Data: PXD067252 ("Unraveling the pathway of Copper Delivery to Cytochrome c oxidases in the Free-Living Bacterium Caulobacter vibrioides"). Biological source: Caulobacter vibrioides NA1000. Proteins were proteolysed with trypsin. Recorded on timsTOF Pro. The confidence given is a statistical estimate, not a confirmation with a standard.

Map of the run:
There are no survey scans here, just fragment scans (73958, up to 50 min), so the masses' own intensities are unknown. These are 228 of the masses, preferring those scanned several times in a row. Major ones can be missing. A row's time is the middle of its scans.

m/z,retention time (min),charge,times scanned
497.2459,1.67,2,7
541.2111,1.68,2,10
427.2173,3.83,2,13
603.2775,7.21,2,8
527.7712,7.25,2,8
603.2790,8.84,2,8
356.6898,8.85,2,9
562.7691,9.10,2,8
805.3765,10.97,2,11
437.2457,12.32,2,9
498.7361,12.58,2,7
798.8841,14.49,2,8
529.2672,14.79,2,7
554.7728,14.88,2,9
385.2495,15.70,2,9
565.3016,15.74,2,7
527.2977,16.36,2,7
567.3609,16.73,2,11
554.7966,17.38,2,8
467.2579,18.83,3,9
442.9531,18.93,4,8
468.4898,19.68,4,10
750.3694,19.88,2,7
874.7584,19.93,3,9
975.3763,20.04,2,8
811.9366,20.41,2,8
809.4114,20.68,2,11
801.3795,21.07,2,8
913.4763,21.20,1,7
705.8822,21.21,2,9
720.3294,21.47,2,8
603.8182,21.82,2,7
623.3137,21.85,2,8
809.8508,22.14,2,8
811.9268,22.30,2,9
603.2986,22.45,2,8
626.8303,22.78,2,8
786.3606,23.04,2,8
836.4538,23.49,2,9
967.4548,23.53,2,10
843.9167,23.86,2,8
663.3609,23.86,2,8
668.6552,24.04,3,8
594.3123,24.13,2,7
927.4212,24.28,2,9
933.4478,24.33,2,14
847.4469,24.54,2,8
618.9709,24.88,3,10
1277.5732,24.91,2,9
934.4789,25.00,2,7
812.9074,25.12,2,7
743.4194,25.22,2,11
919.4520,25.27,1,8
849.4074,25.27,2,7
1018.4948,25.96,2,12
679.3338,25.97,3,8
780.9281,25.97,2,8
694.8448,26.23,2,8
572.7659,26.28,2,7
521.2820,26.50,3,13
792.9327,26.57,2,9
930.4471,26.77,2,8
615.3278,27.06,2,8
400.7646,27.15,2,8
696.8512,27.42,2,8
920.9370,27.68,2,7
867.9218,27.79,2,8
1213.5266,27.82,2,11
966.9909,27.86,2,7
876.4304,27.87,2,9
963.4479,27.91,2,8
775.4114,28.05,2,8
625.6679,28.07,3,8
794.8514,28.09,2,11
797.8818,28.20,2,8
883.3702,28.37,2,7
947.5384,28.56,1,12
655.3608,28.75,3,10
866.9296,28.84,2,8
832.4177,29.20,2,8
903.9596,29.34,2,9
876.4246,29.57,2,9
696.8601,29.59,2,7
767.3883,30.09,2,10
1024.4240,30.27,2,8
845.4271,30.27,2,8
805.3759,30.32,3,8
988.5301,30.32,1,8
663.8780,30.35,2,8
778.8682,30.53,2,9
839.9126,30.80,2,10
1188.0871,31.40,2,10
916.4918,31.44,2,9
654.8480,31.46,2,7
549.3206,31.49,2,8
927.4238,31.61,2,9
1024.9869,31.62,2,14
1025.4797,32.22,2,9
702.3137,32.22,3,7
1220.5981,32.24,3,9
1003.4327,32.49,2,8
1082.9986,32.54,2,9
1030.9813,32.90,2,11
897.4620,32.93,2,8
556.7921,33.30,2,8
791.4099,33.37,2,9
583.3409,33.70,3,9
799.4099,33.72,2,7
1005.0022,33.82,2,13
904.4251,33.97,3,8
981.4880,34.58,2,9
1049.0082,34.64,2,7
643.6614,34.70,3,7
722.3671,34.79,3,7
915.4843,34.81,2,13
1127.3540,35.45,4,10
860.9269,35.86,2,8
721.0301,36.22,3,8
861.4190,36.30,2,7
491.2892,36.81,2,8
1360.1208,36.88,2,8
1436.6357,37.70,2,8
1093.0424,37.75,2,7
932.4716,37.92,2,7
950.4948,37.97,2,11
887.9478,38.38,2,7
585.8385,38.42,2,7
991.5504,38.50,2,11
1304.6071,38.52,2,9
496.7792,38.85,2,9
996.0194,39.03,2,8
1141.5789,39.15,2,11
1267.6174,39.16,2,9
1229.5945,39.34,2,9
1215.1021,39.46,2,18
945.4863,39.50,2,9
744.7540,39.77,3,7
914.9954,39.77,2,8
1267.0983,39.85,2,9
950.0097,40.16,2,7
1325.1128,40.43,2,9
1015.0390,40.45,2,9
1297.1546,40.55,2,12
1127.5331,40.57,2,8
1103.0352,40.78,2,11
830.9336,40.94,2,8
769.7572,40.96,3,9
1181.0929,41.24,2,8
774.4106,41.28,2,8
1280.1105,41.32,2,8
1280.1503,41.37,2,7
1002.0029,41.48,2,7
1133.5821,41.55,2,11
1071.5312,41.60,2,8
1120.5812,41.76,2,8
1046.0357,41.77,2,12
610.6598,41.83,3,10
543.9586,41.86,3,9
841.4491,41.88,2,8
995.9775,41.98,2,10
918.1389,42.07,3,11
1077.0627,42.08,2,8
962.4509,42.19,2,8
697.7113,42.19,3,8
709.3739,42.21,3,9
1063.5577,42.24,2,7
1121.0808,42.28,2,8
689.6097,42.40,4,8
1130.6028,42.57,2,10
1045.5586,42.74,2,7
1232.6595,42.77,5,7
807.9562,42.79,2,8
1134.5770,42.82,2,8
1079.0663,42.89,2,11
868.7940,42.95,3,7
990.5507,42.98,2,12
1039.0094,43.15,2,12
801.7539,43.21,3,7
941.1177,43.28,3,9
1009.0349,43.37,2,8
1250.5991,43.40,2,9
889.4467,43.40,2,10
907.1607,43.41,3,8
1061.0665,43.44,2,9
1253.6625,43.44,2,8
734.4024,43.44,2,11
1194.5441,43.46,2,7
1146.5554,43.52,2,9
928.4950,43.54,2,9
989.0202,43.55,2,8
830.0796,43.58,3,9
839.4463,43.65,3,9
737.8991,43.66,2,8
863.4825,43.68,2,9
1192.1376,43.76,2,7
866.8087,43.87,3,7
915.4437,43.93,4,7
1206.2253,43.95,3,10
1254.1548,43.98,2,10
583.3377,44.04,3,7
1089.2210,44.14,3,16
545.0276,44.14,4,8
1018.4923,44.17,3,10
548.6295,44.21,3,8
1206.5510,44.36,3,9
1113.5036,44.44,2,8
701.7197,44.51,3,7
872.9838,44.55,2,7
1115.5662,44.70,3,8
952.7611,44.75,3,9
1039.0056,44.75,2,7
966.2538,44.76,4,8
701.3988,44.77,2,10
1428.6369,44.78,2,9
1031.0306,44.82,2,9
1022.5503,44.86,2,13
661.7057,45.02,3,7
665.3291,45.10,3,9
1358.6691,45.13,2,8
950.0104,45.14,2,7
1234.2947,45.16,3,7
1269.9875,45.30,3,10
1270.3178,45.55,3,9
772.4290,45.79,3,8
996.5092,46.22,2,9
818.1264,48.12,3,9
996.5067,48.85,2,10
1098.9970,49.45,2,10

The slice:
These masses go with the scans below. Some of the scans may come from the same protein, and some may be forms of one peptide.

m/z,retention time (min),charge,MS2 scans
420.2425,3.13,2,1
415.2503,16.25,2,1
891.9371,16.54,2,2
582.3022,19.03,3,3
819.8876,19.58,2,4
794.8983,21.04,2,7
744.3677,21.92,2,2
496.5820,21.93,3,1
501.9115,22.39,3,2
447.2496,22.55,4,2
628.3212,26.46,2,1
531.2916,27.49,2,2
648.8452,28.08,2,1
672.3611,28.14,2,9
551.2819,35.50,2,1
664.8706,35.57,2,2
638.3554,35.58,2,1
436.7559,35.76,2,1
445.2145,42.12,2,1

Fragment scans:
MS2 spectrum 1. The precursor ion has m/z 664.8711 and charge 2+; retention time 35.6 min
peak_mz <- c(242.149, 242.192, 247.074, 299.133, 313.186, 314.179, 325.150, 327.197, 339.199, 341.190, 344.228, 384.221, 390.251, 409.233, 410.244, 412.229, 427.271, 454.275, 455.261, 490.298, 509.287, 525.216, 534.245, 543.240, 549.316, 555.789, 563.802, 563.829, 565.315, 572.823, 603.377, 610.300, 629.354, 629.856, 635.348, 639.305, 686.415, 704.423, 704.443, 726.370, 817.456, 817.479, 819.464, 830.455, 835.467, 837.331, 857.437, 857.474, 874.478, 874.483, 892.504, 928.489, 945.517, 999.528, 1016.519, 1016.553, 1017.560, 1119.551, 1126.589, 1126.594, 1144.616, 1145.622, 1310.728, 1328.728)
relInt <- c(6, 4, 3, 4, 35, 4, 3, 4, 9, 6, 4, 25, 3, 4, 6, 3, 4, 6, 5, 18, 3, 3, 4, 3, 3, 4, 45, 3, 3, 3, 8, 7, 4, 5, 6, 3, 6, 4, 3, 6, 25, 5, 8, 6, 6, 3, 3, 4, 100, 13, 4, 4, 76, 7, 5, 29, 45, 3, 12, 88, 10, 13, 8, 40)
Shortlist: no reliable match

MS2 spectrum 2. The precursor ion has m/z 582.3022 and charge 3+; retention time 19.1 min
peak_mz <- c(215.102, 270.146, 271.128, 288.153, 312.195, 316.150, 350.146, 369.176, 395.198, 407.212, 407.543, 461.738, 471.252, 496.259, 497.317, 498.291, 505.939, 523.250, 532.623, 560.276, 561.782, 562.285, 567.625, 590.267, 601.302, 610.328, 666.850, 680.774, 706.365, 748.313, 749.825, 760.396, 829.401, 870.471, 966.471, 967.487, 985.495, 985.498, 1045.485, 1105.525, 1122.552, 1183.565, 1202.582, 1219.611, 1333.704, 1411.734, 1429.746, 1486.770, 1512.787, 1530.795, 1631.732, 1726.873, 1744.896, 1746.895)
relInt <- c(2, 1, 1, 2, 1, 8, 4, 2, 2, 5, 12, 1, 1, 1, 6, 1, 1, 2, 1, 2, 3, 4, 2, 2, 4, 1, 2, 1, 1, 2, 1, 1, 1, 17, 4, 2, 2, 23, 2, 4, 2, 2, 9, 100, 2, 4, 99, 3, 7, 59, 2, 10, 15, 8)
Shortlist: {"DVTPIPHN[Deamidated]GC[Carbamidomethyl]RPPKR": "confident, 99%"}
Fragment annotation:
- b2, 215.10
- a3, 288.15
- b3, 316.15
- int PHN[Deamidated], 350.15
- y4, 497.32
- y9++, 561.78
- y9++ isotope, 562.29
- y11++, 666.85
- b7, 760.40
- y7, 870.47
- y8, 985.50
- y9-NH3, 1105.53
- y9, 1122.55
- y10-NH3, 1202.58
- y10, 1219.61
- y12, 1429.75
- y13-H2O, 1512.79
- y13, 1530.80
- precursor, 1744.90

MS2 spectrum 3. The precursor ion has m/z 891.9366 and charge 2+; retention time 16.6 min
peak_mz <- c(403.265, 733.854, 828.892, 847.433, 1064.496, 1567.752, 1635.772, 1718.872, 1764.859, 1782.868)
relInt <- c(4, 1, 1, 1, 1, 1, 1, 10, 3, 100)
Shortlist: {"KSTPYAAQM[Oxidation]AAEDAGKK": "probable, 90%"}
Fragment annotation:
- y4, 403.27
- y14++, 733.85
- b8, 847.43
- y10, 1064.50
- y15, 1567.75
- precursor, 1782.87

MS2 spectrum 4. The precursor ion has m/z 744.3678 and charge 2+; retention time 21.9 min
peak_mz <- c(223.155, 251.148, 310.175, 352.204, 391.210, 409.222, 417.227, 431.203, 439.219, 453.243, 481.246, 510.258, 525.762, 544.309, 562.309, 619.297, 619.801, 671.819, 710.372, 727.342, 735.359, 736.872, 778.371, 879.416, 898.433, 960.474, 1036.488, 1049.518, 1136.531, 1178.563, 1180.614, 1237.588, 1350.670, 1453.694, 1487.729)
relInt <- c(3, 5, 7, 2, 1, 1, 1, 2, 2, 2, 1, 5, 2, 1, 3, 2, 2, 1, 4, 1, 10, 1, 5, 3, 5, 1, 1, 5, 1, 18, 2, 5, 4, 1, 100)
Shortlist: {"HLTTHGMTVAEYK": "confident, 99%"}
Fragment annotation:
- a2, 223.16
- b2, 251.15
- y2, 310.18
- b8-H2O++, 431.20
- y3, 439.22
- b4, 453.24
- y4, 510.26
- y11++, 619.30
- y11++ isotope, 619.80
- y6, 710.37
- precursor-H2O++, 735.36
- b7, 778.37
- b8, 879.42
- y8, 898.43
- b9-H2O, 960.47
- b10, 1049.52
- y10, 1136.53
- b11, 1178.56
- y11, 1237.59
- y12, 1350.67
- precursor, 1487.73

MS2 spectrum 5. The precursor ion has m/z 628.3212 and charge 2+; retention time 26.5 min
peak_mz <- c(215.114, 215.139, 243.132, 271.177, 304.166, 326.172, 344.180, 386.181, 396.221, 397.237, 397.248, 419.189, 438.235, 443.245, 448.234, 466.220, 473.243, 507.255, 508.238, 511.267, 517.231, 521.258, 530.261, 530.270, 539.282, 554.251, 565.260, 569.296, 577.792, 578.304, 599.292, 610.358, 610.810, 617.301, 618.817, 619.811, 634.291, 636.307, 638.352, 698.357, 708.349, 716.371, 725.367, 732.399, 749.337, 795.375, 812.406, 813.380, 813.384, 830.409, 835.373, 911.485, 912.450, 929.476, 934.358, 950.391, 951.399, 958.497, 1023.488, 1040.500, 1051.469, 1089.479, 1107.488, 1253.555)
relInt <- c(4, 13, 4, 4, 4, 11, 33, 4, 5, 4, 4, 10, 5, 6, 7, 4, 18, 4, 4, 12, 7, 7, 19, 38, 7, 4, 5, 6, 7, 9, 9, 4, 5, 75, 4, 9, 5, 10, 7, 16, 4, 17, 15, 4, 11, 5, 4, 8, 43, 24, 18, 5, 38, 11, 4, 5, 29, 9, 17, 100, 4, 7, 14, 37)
Shortlist: {"TLEVN[Ammonia-loss]VSGPGSGR": "possible, 40%", "another sequence or form": "possible, 60%"}
Fragment annotation:
- y2-NH3, 215.11
- b2, 215.14
- int LE, 243.13
- b3-H2O, 326.17
- b3, 344.18
- b4, 443.25
- y5, 473.24
- y11++, 521.26
- y6, 530.27
- y12++, 577.79
- y7-H2O, 599.29
- y7, 617.30
- precursor-NH3++, 619.81
- y8-H2O, 698.36
- b7-H2O, 708.35
- y8, 716.37
- y9-H2O, 795.38
- y9, 813.38
- y10, 912.45
- y11-H2O, 1023.49

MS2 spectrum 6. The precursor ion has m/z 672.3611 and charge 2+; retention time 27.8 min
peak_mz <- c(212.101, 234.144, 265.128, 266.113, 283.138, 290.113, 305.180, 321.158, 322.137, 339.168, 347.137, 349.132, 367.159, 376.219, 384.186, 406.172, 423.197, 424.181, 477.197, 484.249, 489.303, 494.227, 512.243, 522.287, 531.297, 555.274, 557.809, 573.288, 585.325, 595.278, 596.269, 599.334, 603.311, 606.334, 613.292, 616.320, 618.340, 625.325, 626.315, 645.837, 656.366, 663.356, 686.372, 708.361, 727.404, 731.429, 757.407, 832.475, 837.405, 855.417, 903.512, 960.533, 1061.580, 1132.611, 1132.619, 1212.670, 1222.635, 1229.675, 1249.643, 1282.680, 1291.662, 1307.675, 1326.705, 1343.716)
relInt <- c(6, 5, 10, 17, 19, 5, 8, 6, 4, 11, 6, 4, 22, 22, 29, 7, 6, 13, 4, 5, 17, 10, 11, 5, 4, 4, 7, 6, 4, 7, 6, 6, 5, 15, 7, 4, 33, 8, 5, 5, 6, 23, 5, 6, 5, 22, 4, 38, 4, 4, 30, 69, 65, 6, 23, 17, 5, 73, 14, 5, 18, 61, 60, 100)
Shortlist: {"NPATGATIEIAASK": "confident, 99%"}
Fragment annotation:
- b2, 212.10
- y2, 234.14
- b3-H2O, 265.13
- b3-NH3, 266.11
- b3, 283.14
- y3, 305.18
- b4-NH3, 367.16
- y4, 376.22
- b4, 384.19
- b5-H2O, 423.20
- b5-NH3, 424.18
- a6, 484.25
- y5, 489.30
- b6-H2O, 494.23
- b6, 512.24
- y11-H2O++, 522.29
- y11++, 531.30
- y12-H2O++, 557.81
- b7-H2O, 595.28
- b7-NH3, 596.27
- y13-H2O++, 606.33
- b7, 613.29
- y6, 618.34
- precursor-H2O++, 663.36
- b8-H2O, 708.36
- y7, 731.43
- y8, 832.48
- b9-H2O, 837.41
- b9, 855.42
- y9, 903.51
- y10, 960.53
- y11, 1061.58
- y12, 1132.62
- y13, 1229.68
- precursor, 1343.72

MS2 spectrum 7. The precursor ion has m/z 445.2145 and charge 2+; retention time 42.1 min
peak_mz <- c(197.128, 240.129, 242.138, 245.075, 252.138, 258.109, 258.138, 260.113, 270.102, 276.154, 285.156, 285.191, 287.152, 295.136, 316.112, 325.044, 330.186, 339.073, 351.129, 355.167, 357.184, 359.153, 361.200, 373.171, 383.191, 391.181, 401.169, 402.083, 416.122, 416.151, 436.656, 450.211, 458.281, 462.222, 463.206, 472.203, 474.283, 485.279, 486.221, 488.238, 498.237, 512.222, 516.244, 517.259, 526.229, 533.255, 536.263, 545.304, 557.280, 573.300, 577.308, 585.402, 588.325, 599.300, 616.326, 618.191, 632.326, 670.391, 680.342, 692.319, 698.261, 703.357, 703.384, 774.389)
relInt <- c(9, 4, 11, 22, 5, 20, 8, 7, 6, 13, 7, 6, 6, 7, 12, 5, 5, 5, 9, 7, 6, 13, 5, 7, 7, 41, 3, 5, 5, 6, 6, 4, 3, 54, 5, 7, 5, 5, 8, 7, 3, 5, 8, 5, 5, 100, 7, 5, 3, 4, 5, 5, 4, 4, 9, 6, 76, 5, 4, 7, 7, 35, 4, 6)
Shortlist: {"DAAVAADEK": "confident, 99%"}
Fragment annotation:
- int DE, 245.08
- b3, 258.11
- y2, 276.15
- int ADE, 316.11
- y3-H2O, 373.17
- y3, 391.18
- y4, 462.22
- y5, 533.26
- y6, 632.33
- y7, 703.36
- y8, 774.39

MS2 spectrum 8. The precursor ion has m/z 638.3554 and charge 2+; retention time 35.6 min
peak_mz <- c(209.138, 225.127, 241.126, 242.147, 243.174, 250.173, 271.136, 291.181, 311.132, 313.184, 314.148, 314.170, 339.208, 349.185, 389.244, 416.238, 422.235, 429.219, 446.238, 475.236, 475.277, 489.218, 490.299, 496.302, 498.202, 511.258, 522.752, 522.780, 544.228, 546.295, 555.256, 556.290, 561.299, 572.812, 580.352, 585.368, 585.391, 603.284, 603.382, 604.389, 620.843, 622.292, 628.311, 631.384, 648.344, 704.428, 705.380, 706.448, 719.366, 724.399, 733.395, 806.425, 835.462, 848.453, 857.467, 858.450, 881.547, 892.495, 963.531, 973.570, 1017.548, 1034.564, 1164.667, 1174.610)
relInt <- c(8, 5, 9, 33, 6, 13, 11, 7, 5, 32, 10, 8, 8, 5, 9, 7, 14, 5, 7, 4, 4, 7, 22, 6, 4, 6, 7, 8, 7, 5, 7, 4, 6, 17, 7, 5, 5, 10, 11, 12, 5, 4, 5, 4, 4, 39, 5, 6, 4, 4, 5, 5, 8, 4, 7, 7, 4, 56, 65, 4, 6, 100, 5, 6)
Shortlist: {"LQAAGMTITTIR": "confident, 99%"}
Fragment annotation:
- b2-NH3, 225.13
- b2, 242.15
- b3, 313.18
- y3, 389.24
- y4, 490.30
- b6-NH3, 555.26
- y11-H2O++, 572.81
- y5-H2O, 585.37
- y5, 603.38
- y6, 704.43
- y7, 835.46
- y8, 892.50
- y9, 963.53
- y10-NH3, 1017.55
- y10, 1034.56

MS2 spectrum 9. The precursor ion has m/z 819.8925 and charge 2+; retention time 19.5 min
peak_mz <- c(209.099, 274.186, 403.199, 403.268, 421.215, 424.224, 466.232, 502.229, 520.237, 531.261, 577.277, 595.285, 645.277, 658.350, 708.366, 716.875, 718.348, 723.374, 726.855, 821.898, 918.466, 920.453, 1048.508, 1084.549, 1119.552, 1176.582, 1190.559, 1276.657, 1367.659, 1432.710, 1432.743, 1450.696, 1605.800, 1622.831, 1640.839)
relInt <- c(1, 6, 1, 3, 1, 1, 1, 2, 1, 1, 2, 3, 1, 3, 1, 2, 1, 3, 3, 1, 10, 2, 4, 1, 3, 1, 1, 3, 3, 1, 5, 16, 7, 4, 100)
Shortlist: {"STPYAAQMAAEDAGKK": "probable, 90%"}
Fragment annotation:
- y4, 403.27
- b5-H2O, 502.23
- b5, 520.24
- y9, 920.45
- y10, 1048.51
- y11, 1119.55
- y14-H2O, 1432.71
- y14, 1450.70

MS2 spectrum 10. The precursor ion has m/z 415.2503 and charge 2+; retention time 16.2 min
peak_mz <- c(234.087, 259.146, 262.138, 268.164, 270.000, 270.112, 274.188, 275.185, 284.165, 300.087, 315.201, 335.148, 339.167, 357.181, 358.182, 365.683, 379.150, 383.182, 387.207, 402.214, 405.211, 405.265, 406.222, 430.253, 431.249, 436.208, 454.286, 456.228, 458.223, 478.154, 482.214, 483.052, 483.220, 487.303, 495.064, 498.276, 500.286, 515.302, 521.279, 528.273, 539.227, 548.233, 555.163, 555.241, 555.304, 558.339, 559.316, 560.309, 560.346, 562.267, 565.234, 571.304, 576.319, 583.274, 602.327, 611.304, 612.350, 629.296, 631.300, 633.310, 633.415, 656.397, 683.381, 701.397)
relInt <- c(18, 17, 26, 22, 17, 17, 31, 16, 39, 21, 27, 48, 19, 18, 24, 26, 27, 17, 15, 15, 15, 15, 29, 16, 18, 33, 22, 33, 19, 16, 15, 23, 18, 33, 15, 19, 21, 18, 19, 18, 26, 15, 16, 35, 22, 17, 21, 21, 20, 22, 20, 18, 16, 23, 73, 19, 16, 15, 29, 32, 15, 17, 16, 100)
Shortlist: {"KVGFT[Dehydrated]PAK": "probable, 85%", "another sequence or form": "unlikely, 15%"}
Fragment annotation:
- b3-NH3, 268.16
- y3, 315.20
- a5, 487.30
- b5-NH3, 498.28
- b5, 515.30
- y5-NH3, 528.27
- y6, 602.33
- b6, 612.35
- b7, 683.38
- y7, 701.40

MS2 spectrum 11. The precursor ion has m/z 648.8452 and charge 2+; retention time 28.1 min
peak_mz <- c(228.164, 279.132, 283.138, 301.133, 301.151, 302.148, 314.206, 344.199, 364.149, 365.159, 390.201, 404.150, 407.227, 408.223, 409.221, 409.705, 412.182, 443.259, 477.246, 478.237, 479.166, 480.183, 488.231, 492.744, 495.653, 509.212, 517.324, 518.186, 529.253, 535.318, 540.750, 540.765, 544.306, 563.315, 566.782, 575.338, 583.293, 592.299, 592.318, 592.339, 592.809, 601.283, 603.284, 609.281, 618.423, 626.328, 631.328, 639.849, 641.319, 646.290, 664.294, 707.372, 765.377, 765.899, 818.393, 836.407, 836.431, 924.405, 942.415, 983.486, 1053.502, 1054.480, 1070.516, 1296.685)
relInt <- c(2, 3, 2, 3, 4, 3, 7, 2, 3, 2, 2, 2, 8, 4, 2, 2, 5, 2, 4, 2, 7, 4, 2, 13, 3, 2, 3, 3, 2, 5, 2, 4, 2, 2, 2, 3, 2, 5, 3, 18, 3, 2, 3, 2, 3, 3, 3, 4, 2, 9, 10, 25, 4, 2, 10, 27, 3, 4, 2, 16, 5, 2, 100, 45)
Shortlist: {"LISFEDGKPYK": "confident, 99%"}
Fragment annotation:
- int DGK, 301.15
- b3, 314.21
- int SFE, 364.15
- y3-NH3, 390.20
- y3, 407.23
- y7-H2O++, 409.71
- b4-H2O, 443.26
- y4, 535.32
- b10-H2O++, 566.78
- y10-H2O++, 583.29
- y10++, 592.30
- y5, 592.34
- precursor-H2O++, 639.85
- y6, 707.37
- y7-H2O, 818.39
- y7, 836.41
- y8, 983.49
- y9-NH3, 1053.50
- y9, 1070.52

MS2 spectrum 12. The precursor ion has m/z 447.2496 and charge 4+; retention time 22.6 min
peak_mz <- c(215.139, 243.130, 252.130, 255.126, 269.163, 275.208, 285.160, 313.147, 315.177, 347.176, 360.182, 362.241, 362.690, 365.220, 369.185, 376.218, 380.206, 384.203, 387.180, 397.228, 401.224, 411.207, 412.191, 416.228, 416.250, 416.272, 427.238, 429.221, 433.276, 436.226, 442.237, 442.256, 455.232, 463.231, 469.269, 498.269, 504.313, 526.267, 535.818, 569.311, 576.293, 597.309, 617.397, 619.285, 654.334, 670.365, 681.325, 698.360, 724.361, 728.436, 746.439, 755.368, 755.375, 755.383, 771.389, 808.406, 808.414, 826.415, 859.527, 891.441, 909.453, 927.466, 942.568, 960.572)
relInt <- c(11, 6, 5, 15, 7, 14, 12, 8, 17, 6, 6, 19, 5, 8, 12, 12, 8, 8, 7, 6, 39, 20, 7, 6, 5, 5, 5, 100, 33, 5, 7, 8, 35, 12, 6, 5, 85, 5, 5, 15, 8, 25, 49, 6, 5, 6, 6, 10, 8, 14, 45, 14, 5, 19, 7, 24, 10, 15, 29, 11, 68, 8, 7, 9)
Shortlist: {"TGRNPATGATIEIAASKK": "confident, 99%"}
Fragment annotation:
- int TI, 215.14
- b5-NH3++, 255.13
- y2, 275.21
- b3, 315.18
- y3, 362.24
- b8-H2O++, 369.19
- y12+++, 397.23
- a4, 401.22
- b4-H2O, 411.21
- b4-NH3, 412.19
- y4-NH3, 416.25
- b4, 429.22
- y4, 433.28
- b10-H2O++, 455.23
- y5, 504.31
- b5, 526.27
- y11-H2O++, 535.82
- a6, 569.31
- b12-H2O++, 576.29
- b6, 597.31
- y6, 617.40
- a7, 670.37
- b7-NH3, 681.33
- b7, 698.36
- y7-H2O, 728.44
- y7, 746.44
- b8, 755.38
- b9-H2O, 808.41
- b9, 826.42
- y8, 859.53
- b10-H2O, 909.45
- b10, 927.47
- y9-H2O, 942.57
- y9, 960.57

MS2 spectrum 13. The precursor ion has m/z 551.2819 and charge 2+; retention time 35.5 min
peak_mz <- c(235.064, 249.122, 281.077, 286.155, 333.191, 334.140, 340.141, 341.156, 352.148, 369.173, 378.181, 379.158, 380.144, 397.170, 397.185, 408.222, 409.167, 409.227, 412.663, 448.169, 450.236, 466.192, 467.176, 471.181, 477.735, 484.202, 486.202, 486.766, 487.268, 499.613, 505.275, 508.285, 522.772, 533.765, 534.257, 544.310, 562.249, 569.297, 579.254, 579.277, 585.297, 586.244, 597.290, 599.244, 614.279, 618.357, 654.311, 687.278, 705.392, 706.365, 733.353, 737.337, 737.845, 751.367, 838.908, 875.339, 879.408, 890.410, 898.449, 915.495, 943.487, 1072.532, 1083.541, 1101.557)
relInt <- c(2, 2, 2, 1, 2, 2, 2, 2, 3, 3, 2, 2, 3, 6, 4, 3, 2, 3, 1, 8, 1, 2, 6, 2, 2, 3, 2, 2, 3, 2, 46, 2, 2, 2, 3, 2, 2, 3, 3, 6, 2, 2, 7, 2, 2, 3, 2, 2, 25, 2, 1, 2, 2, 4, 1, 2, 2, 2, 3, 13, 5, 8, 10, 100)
Shortlist: {"GEE[Dehydrated]VSIPGFGK": "likely, 80%", "GE[Dehydrated]EVSIPGFGK": "unlikely, 10%"}
Positional isomers that this scan does not fully resolve.
Fragment annotation for the leading candidate:
- y3-H2O, 333.19
- b4-H2O, 379.16
- b4, 397.17
- y4, 408.22
- b5-H2O, 466.19
- b5, 484.20
- y5, 505.28
- y10++, 522.77
- b6-H2O, 579.28
- b6, 597.29
- y6, 618.36
- y7, 705.39
- b8-H2O, 733.35
- b8, 751.37
- y9-NH3, 898.45
- y9, 915.50
- precursor, 1101.56

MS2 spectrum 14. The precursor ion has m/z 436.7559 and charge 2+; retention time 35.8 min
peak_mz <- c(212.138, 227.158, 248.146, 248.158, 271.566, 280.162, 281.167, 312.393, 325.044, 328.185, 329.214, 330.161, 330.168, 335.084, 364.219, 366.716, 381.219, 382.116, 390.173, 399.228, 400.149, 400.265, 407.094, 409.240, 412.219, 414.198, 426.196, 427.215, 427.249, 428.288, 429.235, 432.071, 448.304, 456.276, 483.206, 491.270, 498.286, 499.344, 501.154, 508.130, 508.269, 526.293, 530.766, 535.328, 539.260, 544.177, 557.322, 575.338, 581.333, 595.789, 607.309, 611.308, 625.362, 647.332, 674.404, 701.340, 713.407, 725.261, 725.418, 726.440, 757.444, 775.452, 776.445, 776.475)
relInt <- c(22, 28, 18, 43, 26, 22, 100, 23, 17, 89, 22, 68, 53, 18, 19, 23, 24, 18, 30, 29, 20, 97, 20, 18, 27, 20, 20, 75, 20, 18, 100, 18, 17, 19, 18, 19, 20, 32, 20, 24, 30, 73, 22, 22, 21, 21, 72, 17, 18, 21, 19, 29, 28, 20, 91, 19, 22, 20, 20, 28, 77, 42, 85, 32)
Shortlist: {"PTVEVVTK": "confident, 99%"}
Fragment annotation:
- y2, 248.16
- b3-H2O, 280.16
- int VEV, 328.19
- y3-H2O, 329.21
- b4, 427.22
- int VEVV, 427.25
- y4-H2O, 428.29
- int TVEV, 429.24
- a5, 498.29
- b5-H2O, 508.27
- b5, 526.29
- y5-H2O, 557.32
- y5, 575.34
- b6, 625.36
- y6, 674.40
- y7-H2O, 757.44
- y7, 775.45

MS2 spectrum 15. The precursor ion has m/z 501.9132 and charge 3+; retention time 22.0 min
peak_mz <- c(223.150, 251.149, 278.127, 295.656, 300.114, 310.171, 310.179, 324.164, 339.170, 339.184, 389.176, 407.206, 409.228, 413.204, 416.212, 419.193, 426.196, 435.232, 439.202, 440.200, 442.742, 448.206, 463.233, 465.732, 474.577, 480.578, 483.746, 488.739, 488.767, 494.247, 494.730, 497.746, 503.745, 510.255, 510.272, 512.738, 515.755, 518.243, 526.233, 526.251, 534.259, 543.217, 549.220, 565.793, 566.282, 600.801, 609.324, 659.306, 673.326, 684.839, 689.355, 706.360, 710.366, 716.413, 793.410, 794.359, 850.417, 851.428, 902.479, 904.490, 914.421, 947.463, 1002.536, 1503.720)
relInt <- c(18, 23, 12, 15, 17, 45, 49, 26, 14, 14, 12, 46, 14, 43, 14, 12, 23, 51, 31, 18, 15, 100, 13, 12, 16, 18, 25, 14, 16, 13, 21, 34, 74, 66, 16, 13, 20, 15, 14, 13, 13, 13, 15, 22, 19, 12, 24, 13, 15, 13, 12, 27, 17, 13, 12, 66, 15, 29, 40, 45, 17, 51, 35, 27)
Compared with scan 4, the neutral mass is about 16.00 Da heavier. Recurring here: that scan's b2, y2, y4 and y6. Shifted by that mass: scan 4's b7 to 794.36, y8 to 914.42.
Shortlist: {"HLTTHGM[Oxidation]TVAEYK": "confident, 99%"}
Fragment annotation:
- b2, 251.15
- b5++, 295.66
- y2, 310.18
- b6++, 324.16
- int M[Oxidation]TVA, 419.19
- b4-H2O, 435.23
- b8-H2O++, 439.20
- b8++, 448.21
- precursor-CH4SO+++, 480.58
- b9-H2O++, 488.74
- y9-CH4SO++, 494.25
- b9++, 497.75
- y4, 510.26
- y9++, 526.25
- y5, 609.32
- y6, 710.37
- y7-CH4SO, 793.41
- b7, 794.36
- y8, 914.42
- precursor, 1503.72

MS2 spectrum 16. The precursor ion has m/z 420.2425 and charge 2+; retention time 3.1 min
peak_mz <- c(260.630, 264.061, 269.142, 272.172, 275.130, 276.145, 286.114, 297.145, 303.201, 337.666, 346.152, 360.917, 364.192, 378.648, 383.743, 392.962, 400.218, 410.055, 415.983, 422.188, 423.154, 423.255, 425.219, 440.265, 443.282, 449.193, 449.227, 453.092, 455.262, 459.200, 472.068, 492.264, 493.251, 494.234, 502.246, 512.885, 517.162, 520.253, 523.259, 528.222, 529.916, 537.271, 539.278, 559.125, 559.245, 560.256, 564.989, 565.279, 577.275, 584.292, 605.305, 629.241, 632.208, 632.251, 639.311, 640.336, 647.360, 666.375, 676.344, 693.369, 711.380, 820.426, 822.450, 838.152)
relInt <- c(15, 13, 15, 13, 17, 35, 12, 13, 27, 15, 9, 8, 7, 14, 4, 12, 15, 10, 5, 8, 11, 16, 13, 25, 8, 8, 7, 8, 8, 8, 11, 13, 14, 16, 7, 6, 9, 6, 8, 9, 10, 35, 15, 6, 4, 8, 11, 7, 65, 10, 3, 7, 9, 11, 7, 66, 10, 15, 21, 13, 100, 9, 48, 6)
Shortlist: {"KAAEHGVK": "probable, 90%"}
Fragment annotation:
- b5-NH3++, 260.63
- b5++, 269.14
- y5-H2O++, 276.15
- y3, 303.20
- b4, 400.22
- y4, 440.27
- b5-NH3, 520.25
- b5, 537.27
- b6-NH3, 577.28
- y6, 640.34
- b7-NH3, 676.34
- b7, 693.37
- y7, 711.38

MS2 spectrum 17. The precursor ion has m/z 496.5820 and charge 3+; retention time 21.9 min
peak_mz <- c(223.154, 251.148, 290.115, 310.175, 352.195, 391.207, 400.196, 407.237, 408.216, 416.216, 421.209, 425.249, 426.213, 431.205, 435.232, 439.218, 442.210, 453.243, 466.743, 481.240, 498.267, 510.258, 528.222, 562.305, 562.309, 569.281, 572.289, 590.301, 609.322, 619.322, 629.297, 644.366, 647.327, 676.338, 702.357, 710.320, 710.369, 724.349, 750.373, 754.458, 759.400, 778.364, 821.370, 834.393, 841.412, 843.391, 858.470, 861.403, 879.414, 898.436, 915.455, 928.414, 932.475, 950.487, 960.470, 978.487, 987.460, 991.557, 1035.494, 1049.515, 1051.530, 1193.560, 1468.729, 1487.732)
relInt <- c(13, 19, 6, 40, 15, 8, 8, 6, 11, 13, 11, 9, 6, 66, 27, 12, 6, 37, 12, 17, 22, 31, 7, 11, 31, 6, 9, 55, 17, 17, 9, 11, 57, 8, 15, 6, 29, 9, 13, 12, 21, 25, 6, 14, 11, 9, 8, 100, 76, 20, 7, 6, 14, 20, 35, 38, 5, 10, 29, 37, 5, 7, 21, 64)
Same neutral mass as scan 4, in a different charge state and at about the same time. Recurring here: scan 4's b7, b8, b10, y2, y3, y4, y6 and y8.
Shortlist: {"HLTTHGMTVAEYK": "confident, 99%"}
Fragment annotation:
- a2, 223.15
- b2, 251.15
- int GMT, 290.12
- y2, 310.18
- b3, 352.20
- y7++, 421.21
- a4, 425.25
- b8-H2O++, 431.21
- b4-H2O, 435.23
- y3, 439.22
- b4, 453.24
- y4, 510.26
- a5, 562.31
- b5-H2O, 572.29
- b5, 590.30
- y5, 609.32
- b6, 647.33
- y6, 710.37
- a7, 750.37
- b7, 778.36
- y7, 841.41
- b8-H2O, 861.40
- b8, 879.41
- y8, 898.44
- a9, 950.49
- b9-H2O, 960.47
- b9, 978.49
- y9, 1035.49
- b10, 1049.52
- precursor, 1487.73

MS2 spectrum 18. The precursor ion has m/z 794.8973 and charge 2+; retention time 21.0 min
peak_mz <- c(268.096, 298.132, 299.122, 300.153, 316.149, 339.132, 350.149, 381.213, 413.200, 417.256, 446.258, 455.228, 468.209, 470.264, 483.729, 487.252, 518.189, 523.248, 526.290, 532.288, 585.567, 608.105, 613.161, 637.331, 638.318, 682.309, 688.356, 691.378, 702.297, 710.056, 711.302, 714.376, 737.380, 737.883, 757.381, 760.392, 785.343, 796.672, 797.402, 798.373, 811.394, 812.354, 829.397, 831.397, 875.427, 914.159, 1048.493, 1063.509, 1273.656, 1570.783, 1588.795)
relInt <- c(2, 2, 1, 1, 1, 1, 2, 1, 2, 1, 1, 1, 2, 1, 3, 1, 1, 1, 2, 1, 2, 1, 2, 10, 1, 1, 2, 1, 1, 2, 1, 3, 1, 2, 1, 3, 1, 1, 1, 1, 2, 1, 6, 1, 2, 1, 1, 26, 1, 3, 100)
Shortlist: {"DVTPIPHN[Deamidated]GC[Carbamidomethyl]RPPK": "possible, 40%", "another sequence or form": "possible, 60%"}
Fragment annotation:
- b3, 316.15
- int PHN[Deamidated], 350.15
- b4, 413.20
- y8++, 483.73
- b5, 526.29
- y11++, 637.33
- y6, 714.38
- y13++, 737.38
- y13++ isotope, 737.88
- b7, 760.39
- y7, 829.40
- b8, 875.43
- y9, 1063.51
- y11, 1273.66
- precursor, 1588.80

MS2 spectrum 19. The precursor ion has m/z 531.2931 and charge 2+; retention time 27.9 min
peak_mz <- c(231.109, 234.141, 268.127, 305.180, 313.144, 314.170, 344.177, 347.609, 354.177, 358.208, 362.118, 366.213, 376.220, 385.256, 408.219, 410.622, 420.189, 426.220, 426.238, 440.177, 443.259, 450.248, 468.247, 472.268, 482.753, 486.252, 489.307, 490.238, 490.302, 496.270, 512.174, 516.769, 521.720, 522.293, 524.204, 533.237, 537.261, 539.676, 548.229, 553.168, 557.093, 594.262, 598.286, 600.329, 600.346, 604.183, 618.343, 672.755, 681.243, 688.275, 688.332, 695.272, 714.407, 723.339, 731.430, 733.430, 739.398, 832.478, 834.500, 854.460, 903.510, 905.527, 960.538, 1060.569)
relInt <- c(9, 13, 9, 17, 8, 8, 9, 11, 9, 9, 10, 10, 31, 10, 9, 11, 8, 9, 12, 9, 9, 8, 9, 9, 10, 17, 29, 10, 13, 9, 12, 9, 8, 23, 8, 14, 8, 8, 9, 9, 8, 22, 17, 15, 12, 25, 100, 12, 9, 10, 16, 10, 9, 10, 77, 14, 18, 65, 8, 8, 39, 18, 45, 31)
Relative to scan 6, the neutral mass is about 282.14 Da lighter. Recurring here: scan 6's y3, y4, y5, y6, y7, y8, y9 and y10.
Shortlist: {"TGATIEIAASK": "confident, 99%"}
Fragment annotation:
- y2, 234.14
- y3, 305.18
- int EIA, 314.17
- y4-H2O, 358.21
- y7++, 366.21
- y4, 376.22
- b5-H2O, 426.24
- y9-H2O++, 443.26
- y5-NH3, 472.27
- y5, 489.31
- precursor-H2O++, 522.29
- y6-H2O, 600.33
- y6, 618.34
- y7-NH3, 714.41
- y7, 731.43
- b8-H2O, 739.40
- y8, 832.48
- y9, 903.51
- y10, 960.54

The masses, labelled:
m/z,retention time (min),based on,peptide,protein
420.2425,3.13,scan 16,KAAEHGVK,rpsK
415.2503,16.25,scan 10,KVGFT[Dehydrated]PAK,DNA-binding protein HU (A0A0H3CAE3)
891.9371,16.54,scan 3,KSTPYAAQM[Oxidation]AAEDAGKK,rpsK
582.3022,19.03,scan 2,DVTPIPHN[Deamidated]GC[Carbamidomethyl]RPPKR,rpsK
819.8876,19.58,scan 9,STPYAAQMAAEDAGKK,rpsK
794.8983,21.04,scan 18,DVTPIPHN[Deamidated]GC[Carbamidomethyl]RPPK (only a guess),"rpsK, if the peptide is right"
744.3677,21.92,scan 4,HLTTHGMTVAEYK,mucR1
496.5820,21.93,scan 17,HLTTHGMTVAEYK,mucR1
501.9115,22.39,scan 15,HLTTHGM[Oxidation]TVAEYK,mucR1
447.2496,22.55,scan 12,TGRNPATGATIEIAASKK,DNA-binding protein HU (A0A0H3CAE3)
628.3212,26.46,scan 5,TLEVN[Ammonia-loss]VSGPGSGR (only a guess),"rpsK, if the peptide is right"
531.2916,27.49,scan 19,TGATIEIAASK,DNA-binding protein HU (A0A0H3CAE3)
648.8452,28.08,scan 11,LISFEDGKPYK,mucR1
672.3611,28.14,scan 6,NPATGATIEIAASK,DNA-binding protein HU (A0A0H3CAE3)
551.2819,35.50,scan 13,GEE[Dehydrated]VSIPGFGK (site uncertain),DNA-binding protein HU (A0A0H3CAE3)
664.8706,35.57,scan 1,unassigned,-
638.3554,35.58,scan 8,LQAAGMTITTIR,rpsK
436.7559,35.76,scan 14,PTVEVVTK,mucR1
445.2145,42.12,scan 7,DAAVAADEK,DNA-binding protein HU (A0A0H3CAE3)

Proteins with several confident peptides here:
- Scans 2, 3, 8, 9 and 16: 5 peptides of Small ribosomal subunit protein uS11 (rpsK, B8H4F7). These scans cover residues 57-80 and 100-126 of its 129 residues. Scans 5 and 18 may belong here too.
- Scans 4, 11, 14, 15 and 17: 3 peptides of ROS/MUCR transcriptional regulator MucR1 (mucR1, A0A0H3C569). These scans cover residues 49-56, 71-81 and 86-98 of its 142 residues.
- Scans 6, 7, 10, 12, 13 and 19: 6 peptides of DNA-binding protein HU (CCNA_02416, A0A0H3CAE3). These scans cover residues 8-16, 40-50 and 60-84 of its 92 residues.